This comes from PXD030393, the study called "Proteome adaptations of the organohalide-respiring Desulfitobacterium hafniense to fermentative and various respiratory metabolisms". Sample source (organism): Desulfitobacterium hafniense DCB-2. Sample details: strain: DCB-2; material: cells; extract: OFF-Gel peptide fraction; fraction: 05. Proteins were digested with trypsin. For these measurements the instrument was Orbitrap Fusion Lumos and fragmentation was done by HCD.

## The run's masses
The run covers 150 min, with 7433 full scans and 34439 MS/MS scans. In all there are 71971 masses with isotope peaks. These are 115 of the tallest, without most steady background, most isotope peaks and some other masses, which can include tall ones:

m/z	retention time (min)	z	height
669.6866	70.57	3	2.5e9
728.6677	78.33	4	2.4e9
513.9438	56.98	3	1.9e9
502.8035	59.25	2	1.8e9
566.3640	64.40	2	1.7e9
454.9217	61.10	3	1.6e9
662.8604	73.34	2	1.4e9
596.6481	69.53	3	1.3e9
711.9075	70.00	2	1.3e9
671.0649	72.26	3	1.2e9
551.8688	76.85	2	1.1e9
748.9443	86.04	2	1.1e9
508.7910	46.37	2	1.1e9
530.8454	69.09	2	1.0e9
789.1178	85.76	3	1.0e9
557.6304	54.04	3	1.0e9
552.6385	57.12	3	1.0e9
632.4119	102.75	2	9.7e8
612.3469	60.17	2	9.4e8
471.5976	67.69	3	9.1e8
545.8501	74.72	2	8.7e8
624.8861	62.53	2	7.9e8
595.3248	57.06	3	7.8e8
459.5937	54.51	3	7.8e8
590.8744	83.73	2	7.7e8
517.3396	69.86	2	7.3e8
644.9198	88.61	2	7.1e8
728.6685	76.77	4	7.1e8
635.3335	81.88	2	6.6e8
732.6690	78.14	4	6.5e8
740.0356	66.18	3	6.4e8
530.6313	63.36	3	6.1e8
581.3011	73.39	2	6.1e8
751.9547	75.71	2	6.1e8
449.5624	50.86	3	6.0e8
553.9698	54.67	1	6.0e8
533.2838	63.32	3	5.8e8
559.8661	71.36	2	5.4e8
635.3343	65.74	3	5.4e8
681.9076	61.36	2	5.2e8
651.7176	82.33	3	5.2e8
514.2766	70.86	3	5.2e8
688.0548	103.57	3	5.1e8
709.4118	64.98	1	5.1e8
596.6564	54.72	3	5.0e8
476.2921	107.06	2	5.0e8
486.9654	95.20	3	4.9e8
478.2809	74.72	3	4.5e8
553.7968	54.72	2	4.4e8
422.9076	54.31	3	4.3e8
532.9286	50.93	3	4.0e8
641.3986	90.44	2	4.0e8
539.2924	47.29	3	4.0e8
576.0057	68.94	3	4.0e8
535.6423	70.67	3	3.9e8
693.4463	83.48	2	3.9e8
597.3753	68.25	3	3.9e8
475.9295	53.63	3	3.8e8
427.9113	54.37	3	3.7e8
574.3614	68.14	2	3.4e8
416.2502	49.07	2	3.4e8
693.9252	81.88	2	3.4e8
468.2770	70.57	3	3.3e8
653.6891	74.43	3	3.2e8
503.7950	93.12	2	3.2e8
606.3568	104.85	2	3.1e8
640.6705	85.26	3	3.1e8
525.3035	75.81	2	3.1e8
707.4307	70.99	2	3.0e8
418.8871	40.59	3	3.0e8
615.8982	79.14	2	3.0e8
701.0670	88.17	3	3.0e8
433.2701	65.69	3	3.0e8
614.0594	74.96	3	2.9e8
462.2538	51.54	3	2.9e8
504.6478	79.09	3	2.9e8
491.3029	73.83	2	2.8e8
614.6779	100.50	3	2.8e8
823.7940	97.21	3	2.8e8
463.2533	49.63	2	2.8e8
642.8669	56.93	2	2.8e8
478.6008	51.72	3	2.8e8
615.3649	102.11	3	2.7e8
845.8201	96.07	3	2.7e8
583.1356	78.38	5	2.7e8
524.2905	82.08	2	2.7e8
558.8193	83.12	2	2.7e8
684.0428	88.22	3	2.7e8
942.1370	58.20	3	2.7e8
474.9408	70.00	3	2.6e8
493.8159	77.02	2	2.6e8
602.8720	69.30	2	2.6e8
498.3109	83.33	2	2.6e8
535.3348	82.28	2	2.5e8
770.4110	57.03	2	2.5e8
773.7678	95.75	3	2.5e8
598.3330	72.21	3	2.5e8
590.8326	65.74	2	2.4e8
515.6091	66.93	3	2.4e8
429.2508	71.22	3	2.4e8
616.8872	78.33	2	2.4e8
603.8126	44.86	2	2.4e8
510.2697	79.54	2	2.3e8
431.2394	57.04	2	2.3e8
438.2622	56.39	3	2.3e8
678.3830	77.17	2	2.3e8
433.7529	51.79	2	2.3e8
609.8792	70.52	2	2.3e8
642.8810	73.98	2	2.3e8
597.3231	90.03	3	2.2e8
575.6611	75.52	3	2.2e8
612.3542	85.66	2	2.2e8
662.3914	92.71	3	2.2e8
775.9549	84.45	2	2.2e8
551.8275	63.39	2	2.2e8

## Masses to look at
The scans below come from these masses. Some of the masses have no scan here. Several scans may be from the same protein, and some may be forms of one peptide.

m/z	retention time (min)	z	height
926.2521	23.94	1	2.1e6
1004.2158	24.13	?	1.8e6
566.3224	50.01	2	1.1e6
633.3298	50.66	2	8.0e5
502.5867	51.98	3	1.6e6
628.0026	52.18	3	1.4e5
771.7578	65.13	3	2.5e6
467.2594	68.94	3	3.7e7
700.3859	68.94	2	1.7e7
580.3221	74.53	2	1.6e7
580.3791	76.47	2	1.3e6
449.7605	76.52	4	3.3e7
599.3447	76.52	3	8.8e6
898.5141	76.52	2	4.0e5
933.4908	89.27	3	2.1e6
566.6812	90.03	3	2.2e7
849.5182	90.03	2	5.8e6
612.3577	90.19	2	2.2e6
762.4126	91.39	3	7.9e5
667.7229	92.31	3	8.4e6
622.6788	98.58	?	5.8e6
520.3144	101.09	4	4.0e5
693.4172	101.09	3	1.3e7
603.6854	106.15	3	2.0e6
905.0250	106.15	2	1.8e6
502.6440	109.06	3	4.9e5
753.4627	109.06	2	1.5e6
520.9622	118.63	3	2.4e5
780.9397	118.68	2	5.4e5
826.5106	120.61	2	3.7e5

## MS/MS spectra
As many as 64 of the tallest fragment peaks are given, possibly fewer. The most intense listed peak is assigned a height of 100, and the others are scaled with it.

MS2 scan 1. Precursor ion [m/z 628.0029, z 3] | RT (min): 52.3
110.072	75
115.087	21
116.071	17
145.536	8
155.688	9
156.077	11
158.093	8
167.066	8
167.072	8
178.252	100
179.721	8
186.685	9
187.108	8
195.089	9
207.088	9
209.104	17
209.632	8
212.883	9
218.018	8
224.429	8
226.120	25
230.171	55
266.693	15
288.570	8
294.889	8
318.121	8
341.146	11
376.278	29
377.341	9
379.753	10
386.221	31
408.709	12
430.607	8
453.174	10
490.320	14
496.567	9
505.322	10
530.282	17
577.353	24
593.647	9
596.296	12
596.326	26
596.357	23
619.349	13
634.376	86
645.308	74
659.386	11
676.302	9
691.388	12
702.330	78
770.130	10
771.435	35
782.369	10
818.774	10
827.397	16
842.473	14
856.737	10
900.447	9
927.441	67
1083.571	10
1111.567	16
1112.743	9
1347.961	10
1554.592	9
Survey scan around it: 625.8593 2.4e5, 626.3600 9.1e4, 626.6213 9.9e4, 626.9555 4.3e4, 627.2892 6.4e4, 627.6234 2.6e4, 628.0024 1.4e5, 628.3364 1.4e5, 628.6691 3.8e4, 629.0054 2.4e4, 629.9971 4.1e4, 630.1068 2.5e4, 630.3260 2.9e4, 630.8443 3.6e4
Rank 1: (+229.16)-NGEN(+0.98)GPQLAHGSNK(+229.16)
Estimated confidence: near certain
Source protein: Nitrate reductase gamma subunit (Dhaf_0256, B8G0Q5)
What each peak is: 110.072: imm. H | 195.089: internal-HG | 209.104: internal-AH | 226.120: internal-PQ | 230.171: whole tag | 376.278: y1 | 386.221: y5 2+ | 490.320: y2 | 530.282: b3 | 577.353: y3 | 619.349: y10 2+ | 634.376: y4 | 645.308: b4 | 702.330: b5 | 771.435: y5 | 842.473: y6 | 927.441: b7 | 1083.571: a9 | 1111.567: b9

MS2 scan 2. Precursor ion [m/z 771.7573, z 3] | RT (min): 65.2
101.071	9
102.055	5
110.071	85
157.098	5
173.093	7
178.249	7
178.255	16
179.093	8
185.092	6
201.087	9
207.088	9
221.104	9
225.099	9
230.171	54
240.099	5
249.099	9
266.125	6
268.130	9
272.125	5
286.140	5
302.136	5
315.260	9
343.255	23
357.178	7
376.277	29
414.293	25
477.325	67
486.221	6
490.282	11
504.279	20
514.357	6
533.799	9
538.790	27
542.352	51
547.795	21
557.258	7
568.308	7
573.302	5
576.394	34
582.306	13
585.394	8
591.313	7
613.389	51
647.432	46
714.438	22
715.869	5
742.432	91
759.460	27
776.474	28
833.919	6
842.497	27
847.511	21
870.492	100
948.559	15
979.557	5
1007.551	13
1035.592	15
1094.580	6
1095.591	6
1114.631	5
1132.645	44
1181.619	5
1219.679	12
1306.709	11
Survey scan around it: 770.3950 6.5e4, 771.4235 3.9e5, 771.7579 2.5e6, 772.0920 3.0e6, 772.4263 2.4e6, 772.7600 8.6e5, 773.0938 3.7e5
Rank 1: (+229.16)-LAQAEQHSSPSTAEAVTK(+229.16)
Estimated confidence: near certain
Source protein: Prephenate dehydratase (pheA, B8G013)
What each peak is: 101.071: imm. Q | 102.055: imm. E | 110.071: imm. H | 157.098: internal-SP-CO | 173.093: internal-TA | 185.092: internal-SP | 201.087: internal-AE | 207.088: internal-HS-H2O | 225.099: internal-HS | 230.171: whole tag | 266.125: internal-QH | 268.130: internal-PST-H2O | 272.125: internal-SSP | 286.140: internal-PST | 302.136: internal-TAE | 315.260: a1 | 343.255: b1 | 357.178: internal-PSTA | 376.277: y1 | 414.293: b2 | 477.325: y2 | 486.221: internal-PSTAE | 504.279: b7 2+ | 514.357: a3 | 538.790: b8-H2O 2+ | 542.352: b3 | 547.795: b8 2+ | 557.258: internal-PSTAEA | 576.394: y3 | 582.306: b9-H2O 2+ | 585.394: a4 | 591.313: b9 2+ | 613.389: b4 | 647.432: y4 | 714.438: a5 | 742.432: b5 | 776.474: y5 | 833.919: b14 2+ | 842.497: a6 | 847.511: y6 | 870.492: b6 | 948.559: y7 | 979.557: a7 | 1007.551: b7 | 1035.592: y8 | 1094.580: b8 | 1095.591: b8 M+1 | 1114.631: y9-H2O | 1132.645: y9 | 1181.619: b9 | 1219.679: y10 | 1306.709: y11

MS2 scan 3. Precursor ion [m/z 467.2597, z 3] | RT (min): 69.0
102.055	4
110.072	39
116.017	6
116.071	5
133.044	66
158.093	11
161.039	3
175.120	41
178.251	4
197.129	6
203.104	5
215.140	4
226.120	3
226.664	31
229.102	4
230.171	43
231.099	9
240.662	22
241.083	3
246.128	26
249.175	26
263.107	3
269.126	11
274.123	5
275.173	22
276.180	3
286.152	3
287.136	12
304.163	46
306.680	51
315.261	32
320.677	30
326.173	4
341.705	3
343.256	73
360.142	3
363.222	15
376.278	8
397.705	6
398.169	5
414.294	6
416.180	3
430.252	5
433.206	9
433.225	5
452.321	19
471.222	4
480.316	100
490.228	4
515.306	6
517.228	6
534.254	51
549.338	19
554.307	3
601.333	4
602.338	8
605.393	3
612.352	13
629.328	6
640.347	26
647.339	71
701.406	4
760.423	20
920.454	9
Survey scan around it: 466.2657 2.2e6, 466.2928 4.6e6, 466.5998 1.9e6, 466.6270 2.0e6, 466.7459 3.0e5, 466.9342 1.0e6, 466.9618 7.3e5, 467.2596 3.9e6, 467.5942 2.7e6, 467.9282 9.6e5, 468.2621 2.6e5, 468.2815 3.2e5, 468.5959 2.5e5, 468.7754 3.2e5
Rank 1: (+229.16)-IHC(+57.02)ILTEER
Estimated confidence: near certain
Source protein: GTPase Era (era, B8FUL0)
What each peak is: 102.055: imm. E | 110.072: imm. H | 133.044: imm. C(cam) | 158.093: y1-NH3 | 175.120: y1 | 197.129: internal-LT-H2O | 203.104: internal-TE-CO | 215.140: internal-LT | 230.171: whole tag | 231.099: internal-TE | 240.662: b2 2+ | 246.128: internal-C(+57.02)I-CO | 274.123: internal-C(+57.02)I | 286.152: y2-H2O | 287.136: y2-NH3 | 304.163: y2 | 315.261: a1 | 320.677: b3 2+ | 343.256: b1 | 360.142: internal-TEE | 416.180: y3-NH3 | 433.206: y3 | 452.321: a2 | 480.316: b2 | 517.228: y4-NH3 | 534.254: y4 | 612.352: a3 | 629.328: y5-H2O | 640.347: b3 | 647.339: y5 | 760.423: y6 | 920.454: y7

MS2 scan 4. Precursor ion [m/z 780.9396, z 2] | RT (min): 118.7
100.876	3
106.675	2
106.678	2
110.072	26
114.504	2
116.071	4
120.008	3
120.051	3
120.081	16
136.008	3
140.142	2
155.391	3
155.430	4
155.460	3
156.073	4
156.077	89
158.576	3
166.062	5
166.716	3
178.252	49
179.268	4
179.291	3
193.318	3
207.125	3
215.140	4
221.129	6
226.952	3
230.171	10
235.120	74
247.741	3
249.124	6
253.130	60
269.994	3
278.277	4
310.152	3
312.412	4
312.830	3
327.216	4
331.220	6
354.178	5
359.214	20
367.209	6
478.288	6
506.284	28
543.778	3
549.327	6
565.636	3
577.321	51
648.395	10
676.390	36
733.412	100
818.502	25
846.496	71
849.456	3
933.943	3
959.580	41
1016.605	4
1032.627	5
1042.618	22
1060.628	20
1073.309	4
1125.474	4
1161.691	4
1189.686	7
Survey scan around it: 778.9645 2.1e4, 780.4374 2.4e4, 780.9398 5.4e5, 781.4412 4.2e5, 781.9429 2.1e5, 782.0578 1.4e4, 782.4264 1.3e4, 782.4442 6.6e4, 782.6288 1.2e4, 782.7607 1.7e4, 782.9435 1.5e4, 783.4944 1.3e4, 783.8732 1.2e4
Rank 1: (+229.16)-EFAVGLLTFTPH
Estimated confidence: near certain
Source protein: Nitrate reductase gamma subunit (Dhaf_0256, B8G0Q5)
What each peak is: 110.072: imm. H | 120.081: imm. F | 156.077: y1 | 215.140: internal-LT | 221.129: internal-TF-CO | 230.171: whole tag | 235.120: y2-H2O | 249.124: internal-TF | 253.130: y2 | 331.220: a1 | 354.178: y3 | 359.214: b1 | 478.288: a2 | 506.284: b2 | 549.327: a3 | 577.321: b3 | 648.395: a4 | 676.390: b4 | 733.412: b5 | 818.502: a6 | 846.496: b6 | 959.580: b7 | 1032.627: a8 | 1042.618: b8-H2O | 1060.628: b8 | 1189.686: b9-H2O

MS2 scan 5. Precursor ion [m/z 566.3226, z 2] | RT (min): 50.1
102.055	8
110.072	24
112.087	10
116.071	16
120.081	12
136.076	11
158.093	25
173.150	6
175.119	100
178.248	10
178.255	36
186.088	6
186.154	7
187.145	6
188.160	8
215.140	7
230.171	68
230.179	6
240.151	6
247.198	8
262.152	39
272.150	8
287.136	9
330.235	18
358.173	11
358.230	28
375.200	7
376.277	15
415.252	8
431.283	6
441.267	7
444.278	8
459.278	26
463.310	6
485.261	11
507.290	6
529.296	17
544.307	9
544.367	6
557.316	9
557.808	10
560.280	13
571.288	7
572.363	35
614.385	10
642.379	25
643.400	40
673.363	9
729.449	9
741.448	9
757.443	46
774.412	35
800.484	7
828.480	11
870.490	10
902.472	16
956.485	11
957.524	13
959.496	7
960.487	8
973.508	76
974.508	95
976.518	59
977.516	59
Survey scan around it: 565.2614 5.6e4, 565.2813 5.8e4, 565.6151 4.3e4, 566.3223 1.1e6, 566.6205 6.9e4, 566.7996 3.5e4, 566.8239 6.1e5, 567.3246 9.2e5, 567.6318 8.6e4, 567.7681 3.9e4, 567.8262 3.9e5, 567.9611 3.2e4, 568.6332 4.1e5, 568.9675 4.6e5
Rank 1: (+229.16)-QTLANAER
Estimated confidence: near certain
Source protein: DNA mismatch repair protein MutS (mutS, Q24X61)
What each peak is: 102.055: imm. E | 112.087: imm. R-NH3 | 158.093: y1-NH3 | 175.119: y1 | 230.171: whole tag | 287.136: y2-NH3 | 330.235: a1 | 358.173: y3-NH3 | 358.230: b1 | 375.200: y3 | 431.283: a2 | 441.267: b2-H2O | 459.278: b2 | 544.367: a3 | 557.316: prec-H2O 2+ | 557.808: prec-NH3 2+ | 560.280: y5 | 572.363: b3 | 643.400: b4 | 673.363: y6 | 729.449: a5 | 757.443: b5 | 774.412: y7 | 800.484: a6 | 828.480: b6 | 957.524: b7

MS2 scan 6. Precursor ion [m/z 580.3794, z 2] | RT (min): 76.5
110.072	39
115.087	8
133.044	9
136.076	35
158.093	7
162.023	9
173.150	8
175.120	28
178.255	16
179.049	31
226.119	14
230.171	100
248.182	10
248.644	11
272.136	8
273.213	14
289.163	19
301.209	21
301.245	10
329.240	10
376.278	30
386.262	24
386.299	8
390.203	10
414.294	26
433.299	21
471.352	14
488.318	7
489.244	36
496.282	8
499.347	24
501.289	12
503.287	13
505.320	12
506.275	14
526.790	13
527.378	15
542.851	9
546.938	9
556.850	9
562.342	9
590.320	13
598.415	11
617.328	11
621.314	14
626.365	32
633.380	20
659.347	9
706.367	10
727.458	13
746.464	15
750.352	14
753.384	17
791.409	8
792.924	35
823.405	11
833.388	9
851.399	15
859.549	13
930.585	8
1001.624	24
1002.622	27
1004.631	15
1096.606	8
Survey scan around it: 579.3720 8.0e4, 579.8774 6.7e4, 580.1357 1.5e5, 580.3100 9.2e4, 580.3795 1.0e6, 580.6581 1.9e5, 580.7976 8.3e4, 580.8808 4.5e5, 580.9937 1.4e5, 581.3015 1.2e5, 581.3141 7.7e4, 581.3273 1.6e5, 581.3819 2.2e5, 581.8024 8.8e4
Rank 1: (+229.16)-ALLAEGK(+229.16)
Estimated confidence: near certain
Source protein: DNA mismatch repair protein MutS (mutS, Q24X61)
What each peak is: 230.171: whole tag | 273.213: a1 | 301.209: b1 | 376.278: y1 | 386.299: a2 | 414.294: b2 | 433.299: y2 | 527.378: b3 | 562.342: y3 | 598.415: b4 | 633.380: y4 | 727.458: b5 | 746.464: y5 | 859.549: y6

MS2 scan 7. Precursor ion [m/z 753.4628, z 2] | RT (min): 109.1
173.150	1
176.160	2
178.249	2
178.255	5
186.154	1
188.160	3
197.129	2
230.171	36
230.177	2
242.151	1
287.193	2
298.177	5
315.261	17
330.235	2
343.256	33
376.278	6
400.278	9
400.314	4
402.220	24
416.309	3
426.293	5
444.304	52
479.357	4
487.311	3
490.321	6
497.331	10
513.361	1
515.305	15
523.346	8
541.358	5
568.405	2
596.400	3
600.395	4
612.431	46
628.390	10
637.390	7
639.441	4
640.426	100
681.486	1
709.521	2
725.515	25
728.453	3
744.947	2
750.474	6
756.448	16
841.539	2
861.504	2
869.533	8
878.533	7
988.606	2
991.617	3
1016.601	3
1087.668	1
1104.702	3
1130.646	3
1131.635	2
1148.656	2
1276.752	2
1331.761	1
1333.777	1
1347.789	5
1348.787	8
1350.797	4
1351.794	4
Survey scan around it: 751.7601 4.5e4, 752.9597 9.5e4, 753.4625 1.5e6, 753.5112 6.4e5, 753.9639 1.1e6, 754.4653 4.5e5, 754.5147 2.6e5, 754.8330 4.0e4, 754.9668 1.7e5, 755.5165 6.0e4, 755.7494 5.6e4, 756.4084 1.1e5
Rank 1: (+229.16)-GDLIQLFNK(+229.16)
Estimated confidence: near certain
Source protein: a variant or close relative of DNA mismatch repair protein MutS (mutS, Q24X61)
What each peak is: 230.171: whole tag | 287.193: b1 | 376.278: y1 | 402.220: b2 | 487.311: a3 | 490.321: y2 | 515.305: b3 | 600.395: a4 | 628.390: b4 | 637.390: y3 | 728.453: a5 | 744.947: prec-NH3 2+ | 750.474: y4 | 756.448: b5 | 841.539: a6 | 861.504: y5-NH3 | 869.533: b6 | 878.533: y5 | 988.606: a7 | 991.617: y6 | 1016.601: b7 | 1087.668: y7-NH3 | 1104.702: y7 | 1130.646: b8

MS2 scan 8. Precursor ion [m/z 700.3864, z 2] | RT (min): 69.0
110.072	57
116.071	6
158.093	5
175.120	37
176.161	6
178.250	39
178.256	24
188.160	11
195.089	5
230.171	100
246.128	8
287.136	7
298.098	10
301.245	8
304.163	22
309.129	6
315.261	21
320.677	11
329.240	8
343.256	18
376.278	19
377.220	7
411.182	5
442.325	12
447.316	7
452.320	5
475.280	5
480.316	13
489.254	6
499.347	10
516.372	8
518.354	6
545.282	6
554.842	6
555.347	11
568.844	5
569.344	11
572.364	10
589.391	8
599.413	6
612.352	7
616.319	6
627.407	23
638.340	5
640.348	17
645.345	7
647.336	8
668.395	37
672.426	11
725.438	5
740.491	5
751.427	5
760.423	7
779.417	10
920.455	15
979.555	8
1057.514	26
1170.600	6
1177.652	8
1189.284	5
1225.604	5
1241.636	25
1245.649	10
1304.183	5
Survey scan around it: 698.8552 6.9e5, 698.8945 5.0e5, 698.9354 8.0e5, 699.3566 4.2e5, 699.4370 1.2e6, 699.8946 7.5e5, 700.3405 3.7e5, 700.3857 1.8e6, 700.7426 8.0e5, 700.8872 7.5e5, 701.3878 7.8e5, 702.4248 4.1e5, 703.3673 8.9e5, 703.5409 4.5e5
Same neutral mass as scan 3, in a different charge state and at about the same time. The peaks in common include scan 3's b1, b2, b3, y1, y2, y5, y6 and y7.
Rank 1: (+229.16)-IHC(+57.02)ILTEER
Estimated confidence: near certain
Source protein: GTPase Era (era, B8FUL0)
What each peak is: 110.072: imm. H | 158.093: y1-NH3 | 175.120: y1 | 230.171: whole tag | 287.136: y2-NH3 | 304.163: y2 | 315.261: a1 | 343.256: b1 | 377.220: b4 2+ | 411.182: internal-HC(+57.02)I | 452.320: a2 | 475.280: b6-H2O 2+ | 480.316: b2 | 612.352: a3 | 640.348: b3 | 647.336: y5 | 760.423: y6 | 920.455: y7 | 1057.514: y8

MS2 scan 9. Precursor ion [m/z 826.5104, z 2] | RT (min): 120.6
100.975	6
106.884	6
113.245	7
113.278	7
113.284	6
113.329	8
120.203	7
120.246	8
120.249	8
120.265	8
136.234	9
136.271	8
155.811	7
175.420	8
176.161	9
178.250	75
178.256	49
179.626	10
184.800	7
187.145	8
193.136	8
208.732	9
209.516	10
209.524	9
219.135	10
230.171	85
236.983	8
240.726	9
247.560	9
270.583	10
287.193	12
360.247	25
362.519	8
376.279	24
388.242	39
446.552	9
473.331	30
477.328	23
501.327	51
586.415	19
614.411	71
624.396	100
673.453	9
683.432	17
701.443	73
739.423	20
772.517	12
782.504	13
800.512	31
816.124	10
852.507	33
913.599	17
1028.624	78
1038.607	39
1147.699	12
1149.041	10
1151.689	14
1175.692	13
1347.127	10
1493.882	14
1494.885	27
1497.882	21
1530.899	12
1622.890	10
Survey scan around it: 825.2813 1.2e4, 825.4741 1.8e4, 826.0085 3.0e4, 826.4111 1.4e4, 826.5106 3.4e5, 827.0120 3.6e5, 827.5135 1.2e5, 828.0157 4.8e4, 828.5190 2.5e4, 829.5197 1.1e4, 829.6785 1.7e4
Rank 1: (+229.16)-GTLLSVLDFTK(+229.16)
Estimated confidence: near certain
Source protein: DNA mismatch repair protein MutS (mutS, Q24X61)
What each peak is: 230.171: whole tag | 287.193: b1 | 360.247: a2 | 376.279: y1 | 388.242: b2 | 473.331: a3 | 477.328: y2 | 501.327: b3 | 586.415: a4 | 614.411: b4 | 624.396: y3 | 673.453: a5 | 683.432: b5-H2O | 701.443: b5 | 739.423: y4 | 772.517: a6 | 782.504: b6-H2O | 800.512: b6 | 852.507: y5 | 913.599: b7 | 1028.624: b8 | 1038.607: y7 | 1147.699: a9 | 1151.689: y8 | 1175.692: b9

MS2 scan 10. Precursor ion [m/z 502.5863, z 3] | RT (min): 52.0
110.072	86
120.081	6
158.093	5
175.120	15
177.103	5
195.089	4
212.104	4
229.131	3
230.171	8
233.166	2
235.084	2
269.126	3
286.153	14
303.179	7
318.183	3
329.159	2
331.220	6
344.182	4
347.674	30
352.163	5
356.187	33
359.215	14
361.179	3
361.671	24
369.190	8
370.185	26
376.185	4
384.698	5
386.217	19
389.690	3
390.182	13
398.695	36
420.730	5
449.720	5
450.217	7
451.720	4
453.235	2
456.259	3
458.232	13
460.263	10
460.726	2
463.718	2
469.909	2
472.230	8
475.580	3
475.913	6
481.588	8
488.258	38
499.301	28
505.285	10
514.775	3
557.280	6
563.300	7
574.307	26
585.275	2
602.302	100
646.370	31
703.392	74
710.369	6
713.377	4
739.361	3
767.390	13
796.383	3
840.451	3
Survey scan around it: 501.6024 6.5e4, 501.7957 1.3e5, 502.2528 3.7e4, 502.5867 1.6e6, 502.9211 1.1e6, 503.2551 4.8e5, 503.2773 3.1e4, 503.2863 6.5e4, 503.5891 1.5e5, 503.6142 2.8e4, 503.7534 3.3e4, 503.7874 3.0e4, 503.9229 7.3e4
Rank 1: (+229.16)-EENHGFIM(+15.99)QR
Estimated confidence: near certain
Source protein: DUF4179 domain-containing protein (Dhaf_2272, B8FSU2)
What each peak is: 110.072: imm. H | 120.081: imm. F | 158.093: y1-NH3 | 175.120: y1 | 195.089: internal-HG | 230.171: whole tag | 286.153: y2-NH3 | 303.179: y2 | 318.183: internal-GFI | 331.220: a1 | 359.215: b1 | 361.179: b4-H2O 2+ | 361.671: b4-NH3 2+ | 370.185: b4 2+ | 386.217: y3-CH4SO | 389.690: b5-H2O 2+ | 390.182: b5-NH3 2+ | 398.695: b5 2+ | 450.217: y3 | 460.263: a2 | 463.718: b6-NH3 2+ | 472.230: b6 2+ | 488.258: b2 | 499.301: y4-CH4SO | 563.300: y4 | 574.307: a3 | 585.275: b3-NH3 | 602.302: b3 | 646.370: y5-CH4SO | 703.392: y6-CH4SO | 710.369: y5 | 739.361: b4 | 767.390: y6 | 796.383: b5 | 840.451: y7-CH4SO

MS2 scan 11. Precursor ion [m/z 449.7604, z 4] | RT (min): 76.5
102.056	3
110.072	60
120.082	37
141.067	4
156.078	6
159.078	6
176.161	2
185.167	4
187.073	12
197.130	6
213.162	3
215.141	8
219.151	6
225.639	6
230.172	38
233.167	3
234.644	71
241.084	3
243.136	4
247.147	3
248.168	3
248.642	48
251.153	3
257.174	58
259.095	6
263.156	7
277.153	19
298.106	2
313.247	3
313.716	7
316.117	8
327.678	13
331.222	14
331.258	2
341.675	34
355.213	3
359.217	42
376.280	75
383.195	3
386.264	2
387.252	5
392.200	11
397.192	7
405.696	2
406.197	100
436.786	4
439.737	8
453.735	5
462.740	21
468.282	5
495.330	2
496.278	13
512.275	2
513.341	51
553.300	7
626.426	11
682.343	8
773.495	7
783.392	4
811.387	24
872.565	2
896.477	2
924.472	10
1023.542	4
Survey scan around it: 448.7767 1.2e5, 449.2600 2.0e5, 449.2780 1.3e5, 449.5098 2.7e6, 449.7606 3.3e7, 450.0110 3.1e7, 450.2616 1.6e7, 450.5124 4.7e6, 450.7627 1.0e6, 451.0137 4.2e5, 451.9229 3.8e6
Rank 1: (+229.16)-EHGEEIVFLHK(+229.16)
Estimated confidence: near certain
Source protein: DNA mismatch repair protein MutS (mutS, Q24X61)
What each peak is: 102.056: imm. E | 110.072: imm. H | 120.082: imm. F | 159.078: internal-GE-CO | 185.167: internal-IV-CO | 187.073: internal-GE | 213.162: internal-IV | 215.141: internal-EI-CO | 219.151: internal-VF-CO | 230.172: whole tag | 241.084: internal-EE-H2O | 243.136: internal-EI | 247.147: internal-VF | 248.642: b2 2+ | 251.153: internal-LH | 257.174: y2 2+ | 259.095: internal-EE | 277.153: b3 2+ | 298.106: internal-GEE-H2O | 313.716: y3 2+ | 316.117: internal-GEE | 331.222: a1 | 341.675: b4 2+ | 359.217: b1 | 376.280: y1 | 387.252: y4 2+ | 397.192: b5-H2O 2+ | 406.197: b5 2+ | 436.786: y5 2+ | 453.735: b6-H2O 2+ | 462.740: b6 2+ | 468.282: a2 | 495.330: y2-H2O | 496.278: b2 | 512.275: b7 2+ | 513.341: y2 | 553.300: b3 | 626.426: y3 | 682.343: b4 | 773.495: y4 | 783.392: a5 | 811.387: b5 | 872.565: y5 | 896.477: a6 | 924.472: b6 | 1023.542: b7

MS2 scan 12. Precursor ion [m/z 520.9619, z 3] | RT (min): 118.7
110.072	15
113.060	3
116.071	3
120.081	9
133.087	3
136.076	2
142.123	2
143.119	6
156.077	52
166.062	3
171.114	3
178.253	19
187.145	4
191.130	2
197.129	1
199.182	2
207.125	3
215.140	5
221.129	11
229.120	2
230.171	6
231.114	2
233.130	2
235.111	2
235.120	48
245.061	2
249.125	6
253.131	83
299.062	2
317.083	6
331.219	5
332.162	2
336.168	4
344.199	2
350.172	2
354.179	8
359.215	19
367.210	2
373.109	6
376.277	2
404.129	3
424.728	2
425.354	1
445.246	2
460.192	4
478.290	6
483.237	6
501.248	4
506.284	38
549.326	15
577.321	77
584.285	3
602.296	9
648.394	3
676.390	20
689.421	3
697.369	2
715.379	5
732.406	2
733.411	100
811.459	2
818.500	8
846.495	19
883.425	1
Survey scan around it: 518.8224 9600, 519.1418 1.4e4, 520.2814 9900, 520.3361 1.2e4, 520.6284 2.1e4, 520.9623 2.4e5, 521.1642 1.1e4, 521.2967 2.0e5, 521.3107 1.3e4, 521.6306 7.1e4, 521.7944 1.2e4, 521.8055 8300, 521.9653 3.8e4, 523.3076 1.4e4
The same neutral mass as scan 4, in a different charge state and at about the same time. The peaks in common include scan 4's b2, b3, b4, b5, b6, y1, y2 and y3.
Rank 1: (+229.16)-EFAVGLLTFTPH
Estimated confidence: near certain
Source protein: Nitrate reductase gamma subunit (Dhaf_0256, B8G0Q5)
What each peak is: 110.072: imm. H | 120.081: imm. F | 143.119: internal-AV-CO | 156.077: y1 | 171.114: internal-AV | 187.145: internal-LT-CO | 197.129: internal-LT-H2O | 215.140: internal-LT | 221.129: internal-TF-CO | 230.171: whole tag | 231.114: internal-TF-H2O | 235.120: y2-H2O | 249.125: internal-TF | 253.131: y2 | 331.219: a1 | 332.162: internal-TFT-H2O | 336.168: y3-H2O | 350.172: internal-TFT | 354.179: y3 | 359.215: b1 | 478.290: a2 | 483.237: y4-H2O | 501.248: y4 | 506.284: b2 | 549.326: a3 | 577.321: b3 | 584.285: y5-H2O | 602.296: y5 | 648.394: a4 | 676.390: b4 | 697.369: y6-H2O | 715.379: y6 | 733.411: b5 | 818.500: a6 | 846.495: b6

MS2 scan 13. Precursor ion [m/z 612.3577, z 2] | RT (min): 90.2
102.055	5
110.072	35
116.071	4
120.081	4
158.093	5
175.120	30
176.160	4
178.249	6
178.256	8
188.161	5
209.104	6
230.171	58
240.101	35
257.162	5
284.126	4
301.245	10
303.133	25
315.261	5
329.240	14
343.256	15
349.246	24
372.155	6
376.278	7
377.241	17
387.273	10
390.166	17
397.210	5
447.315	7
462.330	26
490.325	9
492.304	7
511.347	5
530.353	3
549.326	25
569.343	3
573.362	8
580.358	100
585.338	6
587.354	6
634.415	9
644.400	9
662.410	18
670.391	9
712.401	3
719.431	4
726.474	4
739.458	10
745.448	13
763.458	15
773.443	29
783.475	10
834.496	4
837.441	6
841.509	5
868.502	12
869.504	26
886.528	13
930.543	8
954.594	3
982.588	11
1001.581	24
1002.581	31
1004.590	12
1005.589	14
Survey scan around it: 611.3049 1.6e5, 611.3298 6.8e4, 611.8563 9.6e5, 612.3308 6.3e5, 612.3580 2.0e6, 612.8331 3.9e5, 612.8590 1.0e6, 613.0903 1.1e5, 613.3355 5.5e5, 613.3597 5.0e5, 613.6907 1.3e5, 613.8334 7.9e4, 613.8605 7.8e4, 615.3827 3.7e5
Rank 1: (+229.16)-FIM(+15.99)AELVR
Estimated confidence: near certain
Source protein: GTPase Era (era, B8FUL0)
What each peak is: 102.055: imm. E | 120.081: imm. F | 158.093: y1-NH3 | 175.120: y1 | 230.171: whole tag | 257.162: y2-NH3 | 349.246: a1 | 377.241: b1 | 387.273: y3 | 462.330: a2 | 490.325: b2 | 569.343: y5-H2O | 573.362: b3-CH4SO | 580.358: prec-CH4SO 2+ | 587.354: y5 | 644.400: b4-CH4SO | 670.391: y6-CH4SO | 773.443: b5-CH4SO | 783.475: y7-CH4SO | 837.441: b5 | 886.528: b6-CH4SO

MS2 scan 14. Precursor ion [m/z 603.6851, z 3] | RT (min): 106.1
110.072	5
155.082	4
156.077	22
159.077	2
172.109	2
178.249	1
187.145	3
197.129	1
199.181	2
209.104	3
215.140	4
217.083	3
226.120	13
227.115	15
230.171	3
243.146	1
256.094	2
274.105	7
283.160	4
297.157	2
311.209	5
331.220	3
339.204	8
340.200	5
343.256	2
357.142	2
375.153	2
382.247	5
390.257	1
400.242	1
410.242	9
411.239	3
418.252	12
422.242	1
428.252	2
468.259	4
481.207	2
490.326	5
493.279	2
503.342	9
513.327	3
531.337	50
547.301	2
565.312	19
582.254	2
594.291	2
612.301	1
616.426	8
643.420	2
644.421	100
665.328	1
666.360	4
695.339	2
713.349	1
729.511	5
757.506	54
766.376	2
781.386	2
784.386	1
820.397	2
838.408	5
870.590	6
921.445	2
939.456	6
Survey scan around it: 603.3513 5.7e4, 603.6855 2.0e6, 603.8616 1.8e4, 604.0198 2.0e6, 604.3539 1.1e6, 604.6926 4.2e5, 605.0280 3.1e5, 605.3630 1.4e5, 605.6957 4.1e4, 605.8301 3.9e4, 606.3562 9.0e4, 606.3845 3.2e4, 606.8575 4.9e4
Rank 1: (+229.16)-TSLLIITGDTPGALAH
Estimated confidence: near certain
Source protein: Prephenate dehydratase (pheA, B8G013)
What each peak is: 110.072: imm. H | 155.082: internal-PG | 156.077: y1 | 159.077: internal-TG | 187.145: internal-IT-CO | 197.129: internal-IT-H2O | 209.104: y2-H2O | 215.140: internal-IT | 217.083: internal-DT | 226.120: internal-PGA | 227.115: y2 | 230.171: whole tag | 256.094: internal-TGD-H2O | 274.105: internal-TGD | 283.160: y6 2+ | 331.220: b1 | 339.204: internal-PGAL | 340.200: y3 | 375.153: internal-TGDT | 390.257: a2 | 400.242: b2-H2O | 410.242: internal-PGALA | 411.239: y4 | 418.252: b2 | 468.259: y5 | 503.342: a3 | 513.327: b3-H2O | 531.337: b3 | 565.312: y6 | 616.426: a4 | 644.421: b4 | 666.360: y7 | 729.511: a5 | 757.506: b5 | 781.386: y8 | 820.397: y9-H2O | 838.408: y9 | 870.590: b6 | 921.445: y10-H2O | 939.456: y10

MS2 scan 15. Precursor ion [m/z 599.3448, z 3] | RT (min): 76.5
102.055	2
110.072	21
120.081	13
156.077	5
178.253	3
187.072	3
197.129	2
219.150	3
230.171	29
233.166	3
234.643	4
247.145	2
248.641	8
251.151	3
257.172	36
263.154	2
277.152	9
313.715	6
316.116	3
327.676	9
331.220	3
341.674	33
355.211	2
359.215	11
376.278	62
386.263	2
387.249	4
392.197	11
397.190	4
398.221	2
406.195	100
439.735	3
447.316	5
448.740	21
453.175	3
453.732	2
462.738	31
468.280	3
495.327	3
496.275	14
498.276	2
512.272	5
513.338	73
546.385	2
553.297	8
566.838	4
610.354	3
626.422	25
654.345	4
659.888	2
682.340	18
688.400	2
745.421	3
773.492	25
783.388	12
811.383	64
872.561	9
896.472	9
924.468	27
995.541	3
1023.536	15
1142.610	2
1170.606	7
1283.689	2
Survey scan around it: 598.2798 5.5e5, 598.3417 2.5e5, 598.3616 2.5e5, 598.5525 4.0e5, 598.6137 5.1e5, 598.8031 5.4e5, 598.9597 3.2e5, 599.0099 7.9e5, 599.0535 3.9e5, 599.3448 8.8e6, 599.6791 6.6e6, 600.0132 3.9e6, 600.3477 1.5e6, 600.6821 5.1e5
The same neutral mass as scan 11, at another charge and at about the same time. Recurring here: that scan's y1, y2, y2 2+, y3, y3 2+, y4, y4 2+ and y5.
Rank 1: (+229.16)-EHGEEIVFLHK(+229.16)
Estimated confidence: near certain
Source protein: DNA mismatch repair protein MutS (mutS, Q24X61)
What each peak is: 102.055: imm. E | 110.072: imm. H | 120.081: imm. F | 187.072: internal-GE | 219.150: internal-VF-CO | 230.171: whole tag | 247.145: internal-VF | 248.641: b2 2+ | 251.151: internal-LH | 257.172: y2 2+ | 277.152: b3 2+ | 313.715: y3 2+ | 316.116: internal-GEE | 331.220: a1 | 341.674: b4 2+ | 359.215: b1 | 376.278: y1 | 387.249: y4 2+ | 397.190: b5-H2O 2+ | 398.221: internal-FLH | 406.195: b5 2+ | 453.175: internal-HGEE | 453.732: b6-H2O 2+ | 462.738: b6 2+ | 468.280: a2 | 495.327: y2-H2O | 496.275: b2 | 512.272: b7 2+ | 513.338: y2 | 553.297: b3 | 626.422: y3 | 654.345: a4 | 682.340: b4 | 773.492: y4 | 783.388: a5 | 811.383: b5 | 872.561: y5 | 896.472: a6 | 924.468: b6 | 995.541: a7 | 1023.536: b7 | 1142.610: a8 | 1170.606: b8 | 1283.689: b9

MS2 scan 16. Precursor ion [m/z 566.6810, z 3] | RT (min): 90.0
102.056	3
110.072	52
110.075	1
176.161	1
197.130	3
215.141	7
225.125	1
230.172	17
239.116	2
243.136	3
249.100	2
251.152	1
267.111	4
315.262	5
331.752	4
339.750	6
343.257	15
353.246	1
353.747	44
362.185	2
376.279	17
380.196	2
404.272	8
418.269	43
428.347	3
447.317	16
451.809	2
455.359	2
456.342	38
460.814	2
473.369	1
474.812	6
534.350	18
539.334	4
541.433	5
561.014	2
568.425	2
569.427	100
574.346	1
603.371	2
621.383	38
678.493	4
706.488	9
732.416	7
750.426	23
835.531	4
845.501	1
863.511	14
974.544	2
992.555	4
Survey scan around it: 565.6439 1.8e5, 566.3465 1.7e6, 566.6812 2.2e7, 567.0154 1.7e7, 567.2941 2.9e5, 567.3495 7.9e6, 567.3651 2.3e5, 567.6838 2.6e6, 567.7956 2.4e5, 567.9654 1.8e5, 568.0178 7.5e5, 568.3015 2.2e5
Rank 1: (+229.16)-IILHELESSAK(+229.16)
Estimated confidence: near certain
Source protein: DNA mismatch repair protein MutS (mutS, Q24X61)
What each peak is: 102.056: imm. E | 110.072: imm. H | 215.141: internal-EL-CO | 225.125: internal-EL-H2O | 230.172: whole tag | 239.116: internal-HE-CO | 243.136: internal-EL | 249.100: internal-HE-H2O | 251.152: internal-LH | 267.111: internal-HE | 315.262: a1 | 343.257: b1 | 353.747: b4 2+ | 362.185: internal-LHE-H2O | 376.279: y1 | 380.196: internal-LHE | 418.269: b5 2+ | 428.347: a2 | 447.317: y2 | 456.342: b2 | 474.812: b6 2+ | 534.350: y3 | 539.334: b7 2+ | 541.433: a3 | 569.427: b3 | 603.371: y4-H2O | 621.383: y4 | 678.493: a4 | 706.488: b4 | 732.416: y5-H2O | 750.426: y5 | 835.531: b5 | 845.501: y6-H2O | 863.511: y6 | 974.544: y7-H2O | 992.555: y7

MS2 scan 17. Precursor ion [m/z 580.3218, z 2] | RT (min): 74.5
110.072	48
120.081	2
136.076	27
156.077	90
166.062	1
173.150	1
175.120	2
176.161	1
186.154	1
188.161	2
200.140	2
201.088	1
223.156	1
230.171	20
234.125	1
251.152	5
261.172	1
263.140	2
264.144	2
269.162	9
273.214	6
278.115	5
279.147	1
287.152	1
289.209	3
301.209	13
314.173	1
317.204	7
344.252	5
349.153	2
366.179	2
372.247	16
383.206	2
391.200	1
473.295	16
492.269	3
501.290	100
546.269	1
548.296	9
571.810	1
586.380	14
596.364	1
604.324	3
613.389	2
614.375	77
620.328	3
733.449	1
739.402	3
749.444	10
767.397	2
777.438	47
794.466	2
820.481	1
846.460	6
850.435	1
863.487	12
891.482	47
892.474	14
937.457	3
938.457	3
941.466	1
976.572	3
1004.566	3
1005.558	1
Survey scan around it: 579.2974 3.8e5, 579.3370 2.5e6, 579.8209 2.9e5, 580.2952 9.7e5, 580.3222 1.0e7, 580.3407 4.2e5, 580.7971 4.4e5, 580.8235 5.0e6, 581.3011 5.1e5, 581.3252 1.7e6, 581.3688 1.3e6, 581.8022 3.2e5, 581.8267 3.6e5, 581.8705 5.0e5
Rank 1: (+229.16)-AAEIYNLH
Estimated confidence: near certain
Source protein: Prephenate dehydratase (pheA, B8G013)
What each peak is: 110.072: imm. H | 136.076: imm. Y | 156.077: y1 | 201.088: internal-AE | 230.171: whole tag | 251.152: y2-H2O | 269.162: y2 | 273.214: a1 | 278.115: internal-YN | 301.209: b1 | 314.173: internal-AEI | 344.252: a2 | 366.179: y3-NH3 | 372.247: b2 | 383.206: y3 | 391.200: internal-IYN | 473.295: a3 | 501.290: b3 | 546.269: y4 | 571.810: prec-NH3 2+ | 586.380: a4 | 596.364: b4-H2O | 614.375: b4 | 749.444: a5 | 777.438: b5 | 863.487: a6 | 891.482: b6 | 976.572: a7 | 1004.566: b7

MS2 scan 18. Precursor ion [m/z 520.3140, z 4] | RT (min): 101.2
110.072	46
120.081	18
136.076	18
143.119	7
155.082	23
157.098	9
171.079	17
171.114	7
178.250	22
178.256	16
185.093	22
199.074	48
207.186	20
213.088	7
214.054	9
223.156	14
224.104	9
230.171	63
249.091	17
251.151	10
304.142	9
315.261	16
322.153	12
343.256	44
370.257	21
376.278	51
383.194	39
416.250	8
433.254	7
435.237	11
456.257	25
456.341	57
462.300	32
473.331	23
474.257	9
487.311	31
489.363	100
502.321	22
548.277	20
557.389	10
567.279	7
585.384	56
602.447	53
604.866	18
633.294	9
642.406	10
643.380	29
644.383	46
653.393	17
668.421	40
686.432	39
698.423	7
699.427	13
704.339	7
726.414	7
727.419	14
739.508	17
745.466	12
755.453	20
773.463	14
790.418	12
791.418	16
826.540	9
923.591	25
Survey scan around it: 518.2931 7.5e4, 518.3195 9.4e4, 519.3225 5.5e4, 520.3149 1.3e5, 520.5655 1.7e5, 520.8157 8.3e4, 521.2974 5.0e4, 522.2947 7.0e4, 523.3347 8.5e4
Rank 1: (+229.16)-ILETSPGIDPSHILK(+229.16)
Estimated confidence: near certain
Source protein: DNA mismatch repair protein MutS (mutS, Q24X61)
What each peak is: 110.072: imm. H | 143.119: internal-GI-CO | 155.082: internal-PG | 157.098: internal-SP-CO | 171.114: internal-GI | 185.093: internal-SP | 213.088: internal-DP | 223.156: internal-HI-CO | 230.171: whole tag | 251.151: internal-HI | 304.142: internal-PSH-H2O | 315.261: a1 | 322.153: internal-PSH | 343.256: b1 | 370.257: y4 2+ | 376.278: y1 | 383.194: internal-PGID | 435.237: internal-PSHI | 456.341: b2 | 462.300: y6 2+ | 489.363: y2 | 557.389: a3 | 567.279: internal-PGIDPS | 585.384: b3 | 602.447: y3 | 604.866: y9 2+ | 644.383: y10-H2O 2+ | 653.393: y10 2+ | 668.421: b4-H2O | 686.432: b4 | 739.508: y4 | 745.466: a5 | 755.453: b5-H2O | 773.463: b5 | 826.540: y5 | 923.591: y6

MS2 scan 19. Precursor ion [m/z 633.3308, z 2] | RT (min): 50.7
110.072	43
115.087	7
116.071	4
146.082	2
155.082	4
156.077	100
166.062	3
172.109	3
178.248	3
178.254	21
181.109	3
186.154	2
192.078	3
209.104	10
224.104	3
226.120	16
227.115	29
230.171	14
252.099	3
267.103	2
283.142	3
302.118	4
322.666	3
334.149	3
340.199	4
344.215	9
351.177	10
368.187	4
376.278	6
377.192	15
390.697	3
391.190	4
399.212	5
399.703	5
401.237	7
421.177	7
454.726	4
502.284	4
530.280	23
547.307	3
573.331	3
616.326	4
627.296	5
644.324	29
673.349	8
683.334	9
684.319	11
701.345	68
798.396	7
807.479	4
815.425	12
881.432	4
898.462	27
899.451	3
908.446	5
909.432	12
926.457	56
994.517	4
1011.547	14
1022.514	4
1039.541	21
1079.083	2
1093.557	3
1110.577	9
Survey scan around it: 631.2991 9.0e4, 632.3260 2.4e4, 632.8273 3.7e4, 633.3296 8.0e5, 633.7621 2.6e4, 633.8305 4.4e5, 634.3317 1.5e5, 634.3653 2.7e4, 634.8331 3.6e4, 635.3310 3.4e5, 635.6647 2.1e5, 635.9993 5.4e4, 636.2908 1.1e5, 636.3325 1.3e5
Rank 1: (+229.16)-NGENGPQLAH
Estimated confidence: near certain
Source protein: Nitrate reductase gamma subunit (Dhaf_0256, B8G0Q5)
What each peak is: 110.072: imm. H | 155.082: internal-GP | 156.077: y1 | 209.104: y2-H2O | 226.120: internal-PQ | 227.115: y2 | 230.171: whole tag | 283.142: internal-GPQ | 340.199: y3 | 344.215: b1 | 401.237: b2 | 502.284: a3 | 530.280: b3 | 616.326: a4 | 627.296: b4-NH3 | 644.324: b4 | 673.349: a5 | 683.334: b5-H2O | 684.319: b5-NH3 | 701.345: b5 | 798.396: b6 | 898.462: a7 | 908.446: b7-H2O | 909.432: b7-NH3 | 926.457: b7 | 1011.547: a8 | 1022.514: b8-NH3 | 1039.541: b8 | 1093.557: b9-NH3 | 1110.577: b9

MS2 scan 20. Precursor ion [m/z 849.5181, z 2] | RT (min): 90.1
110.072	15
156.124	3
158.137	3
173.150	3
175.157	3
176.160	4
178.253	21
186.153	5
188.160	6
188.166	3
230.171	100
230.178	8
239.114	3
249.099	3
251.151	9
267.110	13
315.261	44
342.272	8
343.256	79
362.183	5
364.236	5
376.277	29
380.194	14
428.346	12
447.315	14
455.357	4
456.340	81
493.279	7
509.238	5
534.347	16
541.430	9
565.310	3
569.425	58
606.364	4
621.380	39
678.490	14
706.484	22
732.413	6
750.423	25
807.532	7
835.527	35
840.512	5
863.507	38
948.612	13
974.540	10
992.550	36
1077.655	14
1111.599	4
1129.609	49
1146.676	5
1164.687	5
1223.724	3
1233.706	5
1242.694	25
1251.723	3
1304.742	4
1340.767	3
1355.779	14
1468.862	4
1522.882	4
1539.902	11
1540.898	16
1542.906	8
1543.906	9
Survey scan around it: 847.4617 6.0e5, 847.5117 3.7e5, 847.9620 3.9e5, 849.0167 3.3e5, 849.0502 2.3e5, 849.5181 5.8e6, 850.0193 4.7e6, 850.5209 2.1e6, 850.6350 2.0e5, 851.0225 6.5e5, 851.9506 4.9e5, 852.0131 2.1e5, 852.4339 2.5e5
The same neutral mass as scan 16, in a different charge state and at about the same time. Shared peaks include scan 16's b5, y1, y2, y3, y4, y5, y6 and y7.
Rank 1: (+229.16)-IILHELESSAK(+229.16)
Estimated confidence: near certain
Source protein: DNA mismatch repair protein MutS (mutS, Q24X61)
What each peak is: 110.072: imm. H | 230.171: whole tag | 239.114: internal-HE-CO | 249.099: internal-HE-H2O | 251.151: internal-LH | 267.110: internal-HE | 315.261: a1 | 343.256: b1 | 362.183: internal-LHE-H2O | 364.236: internal-ILH | 376.277: y1 | 380.194: internal-LHE | 428.346: a2 | 447.315: y2 | 456.340: b2 | 493.279: internal-ILHE | 509.238: internal-HELE | 534.347: y3 | 541.430: a3 | 565.310: y8 2+ | 569.425: b3 | 621.380: y4 | 678.490: a4 | 706.484: b4 | 732.413: y5-H2O | 750.423: y5 | 807.532: a5 | 835.527: b5 | 840.512: prec-H2O 2+ | 863.507: y6 | 948.612: b6 | 974.540: y7-H2O | 992.550: y7 | 1077.655: b7 | 1111.599: y8-H2O | 1129.609: y8 | 1146.676: b8-H2O | 1164.687: b8 | 1223.724: a9 | 1233.706: b9-H2O | 1242.694: y9 | 1251.723: b9 | 1304.742: b10-H2O | 1355.779: y10

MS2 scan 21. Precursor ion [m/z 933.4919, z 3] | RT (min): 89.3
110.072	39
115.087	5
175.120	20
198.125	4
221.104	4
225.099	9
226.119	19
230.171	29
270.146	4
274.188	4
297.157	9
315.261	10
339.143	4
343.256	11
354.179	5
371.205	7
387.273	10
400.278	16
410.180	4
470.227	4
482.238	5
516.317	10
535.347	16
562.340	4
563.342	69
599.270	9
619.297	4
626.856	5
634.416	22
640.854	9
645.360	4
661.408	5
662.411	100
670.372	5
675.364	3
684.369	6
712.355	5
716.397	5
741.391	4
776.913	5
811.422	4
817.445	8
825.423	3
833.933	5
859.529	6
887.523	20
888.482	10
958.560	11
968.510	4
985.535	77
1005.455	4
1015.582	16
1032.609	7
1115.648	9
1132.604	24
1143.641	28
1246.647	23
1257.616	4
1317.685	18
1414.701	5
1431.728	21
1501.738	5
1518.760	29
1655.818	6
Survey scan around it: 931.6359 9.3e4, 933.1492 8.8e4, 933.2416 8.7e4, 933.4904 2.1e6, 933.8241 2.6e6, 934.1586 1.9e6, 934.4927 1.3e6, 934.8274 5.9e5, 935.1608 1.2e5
Rank 1: (+229.16)-IGYVPQAGQHSNANFPATAEEIVR
Estimated confidence: near certain
Source protein: ABC transporter related (Dhaf_0043, B8FY07)
What each peak is: 110.072: imm. H | 175.120: y1 | 198.125: internal-PQ-CO | 225.099: internal-HS | 226.119: internal-PQ | 230.171: whole tag | 270.146: internal-PAT | 274.188: y2 | 297.157: internal-PQA | 315.261: a1 | 339.143: internal-HSN | 343.256: b1 | 354.179: internal-PQAG | 387.273: y3 | 400.278: b2 | 410.180: internal-GQHS | 470.227: internal-PATAE | 482.238: internal-PQAGQ | 516.317: y4 | 535.347: a3 | 563.342: b3 | 599.270: internal-PATAEE | 619.297: internal-PQAGQH | 634.416: a4 | 640.854: b10 2+ | 645.360: y5 | 662.411: b4 | 675.364: b11-H2O 2+ | 684.369: b11 2+ | 716.397: y6 | 741.391: b12 2+ | 776.913: b13 2+ | 817.445: y7 | 825.423: b14-NH3 2+ | 833.933: b14 2+ | 859.529: a6 | 887.523: b6 | 888.482: y8 | 958.560: b7 | 968.510: y9-NH3 | 985.535: y9 | 1015.582: b8 | 1115.648: a9 | 1132.604: y10 | 1143.641: b9 | 1246.647: y11 | 1317.685: y12 | 1414.701: y13-NH3 | 1431.728: y13 | 1501.738: y14-NH3 | 1518.760: y14 | 1655.818: y15

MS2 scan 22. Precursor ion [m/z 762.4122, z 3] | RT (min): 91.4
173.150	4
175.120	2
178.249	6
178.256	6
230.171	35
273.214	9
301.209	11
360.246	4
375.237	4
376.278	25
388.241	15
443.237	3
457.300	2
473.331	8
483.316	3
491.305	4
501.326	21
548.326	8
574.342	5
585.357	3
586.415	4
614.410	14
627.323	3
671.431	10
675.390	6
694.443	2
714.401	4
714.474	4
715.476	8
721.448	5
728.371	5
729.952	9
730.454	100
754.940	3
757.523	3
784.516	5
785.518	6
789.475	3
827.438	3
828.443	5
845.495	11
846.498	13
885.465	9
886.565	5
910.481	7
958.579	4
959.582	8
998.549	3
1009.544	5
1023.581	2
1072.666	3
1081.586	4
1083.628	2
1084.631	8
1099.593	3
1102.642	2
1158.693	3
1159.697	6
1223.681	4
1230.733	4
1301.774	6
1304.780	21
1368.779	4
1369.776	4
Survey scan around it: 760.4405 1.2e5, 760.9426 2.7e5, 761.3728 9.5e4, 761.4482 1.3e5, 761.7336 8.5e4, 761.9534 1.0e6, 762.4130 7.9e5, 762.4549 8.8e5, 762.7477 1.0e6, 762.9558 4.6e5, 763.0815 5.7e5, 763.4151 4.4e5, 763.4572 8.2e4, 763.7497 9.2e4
Rank 1: (+229.16)-LNQENGLTIVM(+15.99)VTHDISR
Estimated confidence: very likely
Source protein: ABC transporter related (Dhaf_0043, B8FY07)
What each peak is: 175.120: y1 | 230.171: whole tag | 375.237: y3 | 457.300: b2 | 585.357: b3 | 627.323: y5 | 714.401: b4 | 728.371: y6 | 827.438: y7 | 828.443: b5 | 885.465: b6 | 910.481: y8-CH4SO | 998.549: b7 | 1009.544: y9-CH4SO | 1081.586: b8-H2O | 1099.593: b8 | 1223.681: y11-CH4SO

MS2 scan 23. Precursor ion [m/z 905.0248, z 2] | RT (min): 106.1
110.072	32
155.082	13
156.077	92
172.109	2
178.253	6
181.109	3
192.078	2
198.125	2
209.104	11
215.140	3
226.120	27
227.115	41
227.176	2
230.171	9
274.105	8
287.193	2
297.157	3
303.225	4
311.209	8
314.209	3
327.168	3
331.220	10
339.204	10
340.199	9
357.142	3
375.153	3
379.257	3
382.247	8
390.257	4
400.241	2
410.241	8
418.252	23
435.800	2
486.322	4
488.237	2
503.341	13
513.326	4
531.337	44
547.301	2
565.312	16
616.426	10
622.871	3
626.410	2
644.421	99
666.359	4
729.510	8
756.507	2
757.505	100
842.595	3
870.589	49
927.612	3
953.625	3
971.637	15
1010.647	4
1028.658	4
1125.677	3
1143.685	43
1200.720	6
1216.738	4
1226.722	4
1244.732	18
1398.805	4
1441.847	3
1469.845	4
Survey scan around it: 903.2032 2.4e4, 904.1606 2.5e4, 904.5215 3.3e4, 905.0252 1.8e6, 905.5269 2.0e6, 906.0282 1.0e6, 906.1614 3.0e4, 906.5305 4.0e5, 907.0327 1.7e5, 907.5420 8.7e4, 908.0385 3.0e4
The same neutral mass as scan 14, in a different charge state and at about the same time. The peaks in common include that scan's b4, b5, b6, y1, y2, y3, y6 and y7.
Rank 1: (+229.16)-TSLLIITGDTPGALAH
Estimated confidence: near certain
Source protein: Prephenate dehydratase (pheA, B8G013)
What each peak is: 110.072: imm. H | 155.082: internal-PG | 156.077: y1 | 209.104: y2-H2O | 215.140: internal-IT | 226.120: internal-PGA | 227.115: y2 | 227.176: internal-LL | 230.171: whole tag | 274.105: internal-TGD | 303.225: a1 | 314.209: internal-SLL | 327.168: internal-TPGA | 331.220: b1 | 339.204: internal-PGAL | 340.199: y3 | 375.153: internal-TGDT | 390.257: a2 | 400.241: b2-H2O | 410.241: internal-PGALA | 418.252: b2 | 503.341: a3 | 513.326: b3-H2O | 531.337: b3 | 565.312: y6 | 616.426: a4 | 626.410: b4-H2O | 644.421: b4 | 666.359: y7 | 729.510: a5 | 757.505: b5 | 842.595: a6 | 870.589: b6 | 953.625: b7-H2O | 971.637: b7 | 1010.647: b8-H2O | 1028.658: b8 | 1125.677: b9-H2O | 1143.685: b9 | 1216.738: a10 | 1226.722: b10-H2O | 1244.732: b10 | 1398.805: b12 | 1441.847: a13 | 1469.845: b13

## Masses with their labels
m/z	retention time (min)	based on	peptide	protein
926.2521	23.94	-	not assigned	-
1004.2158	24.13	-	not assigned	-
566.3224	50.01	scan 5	(+229.16)-QTLANAER	mutS
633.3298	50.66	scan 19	(+229.16)-NGENGPQLAH	Nitrate reductase gamma subunit (B8G0Q5)
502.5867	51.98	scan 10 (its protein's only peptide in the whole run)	(+229.16)-EENHGFIM(+15.99)QR	DUF4179 domain-containing protein (B8FSU2) (rests on one peptide)
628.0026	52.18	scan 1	(+229.16)-NGEN(+0.98)GPQLAHGSNK(+229.16)	Nitrate reductase gamma subunit (B8G0Q5)
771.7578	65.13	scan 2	(+229.16)-LAQAEQHSSPSTAEAVTK(+229.16)	pheA
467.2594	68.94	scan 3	(+229.16)-IHC(+57.02)ILTEER	era
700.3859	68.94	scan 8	(+229.16)-IHC(+57.02)ILTEER	era
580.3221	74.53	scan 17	(+229.16)-AAEIYNLH	pheA
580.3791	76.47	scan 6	(+229.16)-ALLAEGK(+229.16)	mutS
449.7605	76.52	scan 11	(+229.16)-EHGEEIVFLHK(+229.16)	mutS
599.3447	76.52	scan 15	(+229.16)-EHGEEIVFLHK(+229.16)	mutS
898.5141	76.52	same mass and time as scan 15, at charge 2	(+229.16)-EHGEEIVFLHK(+229.16)	mutS
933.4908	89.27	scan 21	(+229.16)-IGYVPQAGQHSNANFPATAEEIVR	ABC transporter related (B8FY07)
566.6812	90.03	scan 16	(+229.16)-IILHELESSAK(+229.16)	mutS
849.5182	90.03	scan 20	(+229.16)-IILHELESSAK(+229.16)	mutS
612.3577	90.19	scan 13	(+229.16)-FIM(+15.99)AELVR	era
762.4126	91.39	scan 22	(+229.16)-LNQENGLTIVM(+15.99)VTHDISR	ABC transporter related (B8FY07)
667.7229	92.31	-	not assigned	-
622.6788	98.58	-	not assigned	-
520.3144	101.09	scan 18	(+229.16)-ILETSPGIDPSHILK(+229.16)	mutS
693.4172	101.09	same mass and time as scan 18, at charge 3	(+229.16)-ILETSPGIDPSHILK(+229.16)	mutS
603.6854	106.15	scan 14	(+229.16)-TSLLIITGDTPGALAH	pheA
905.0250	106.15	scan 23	(+229.16)-TSLLIITGDTPGALAH	pheA
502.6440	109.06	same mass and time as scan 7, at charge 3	(+229.16)-GDLIQLFNK(+229.16)	a variant or close relative of mutS
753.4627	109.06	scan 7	(+229.16)-GDLIQLFNK(+229.16)	a variant or close relative of mutS
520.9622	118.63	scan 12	(+229.16)-EFAVGLLTFTPH	Nitrate reductase gamma subunit (B8G0Q5)
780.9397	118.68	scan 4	(+229.16)-EFAVGLLTFTPH	Nitrate reductase gamma subunit (B8G0Q5)
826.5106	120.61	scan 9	(+229.16)-GTLLSVLDFTK(+229.16)	mutS

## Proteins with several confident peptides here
- Scans 1, 4, 12 and 19: 3 peptides of Nitrate reductase gamma subunit (Dhaf_0256, B8G0Q5). These scans cover residues 113-126 and 237-248 of its 333 residues.
- Scans 2, 14, 17 and 23: 3 peptides of Prephenate dehydratase (pheA, B8G013). These scans cover residues 127-144, 161-168 and 200-215 of its 286 residues.
- Scans 3, 8 and 13: 2 peptides of GTPase Era (era, B8FUL0). These scans cover residues 51-59 and 195-202 of its 303 residues.
- Scans 5, 6, 7, 9, 11, 15, 16, 18 and 20: 7 peptides of DNA mismatch repair protein MutS (mutS, Q24X61) or of its close relatives.
- Scans 21 and 22: 2 peptides of ABC transporter related (Dhaf_0043, B8FY07). These scans cover residues 77-100 and 186-203 of its 247 residues.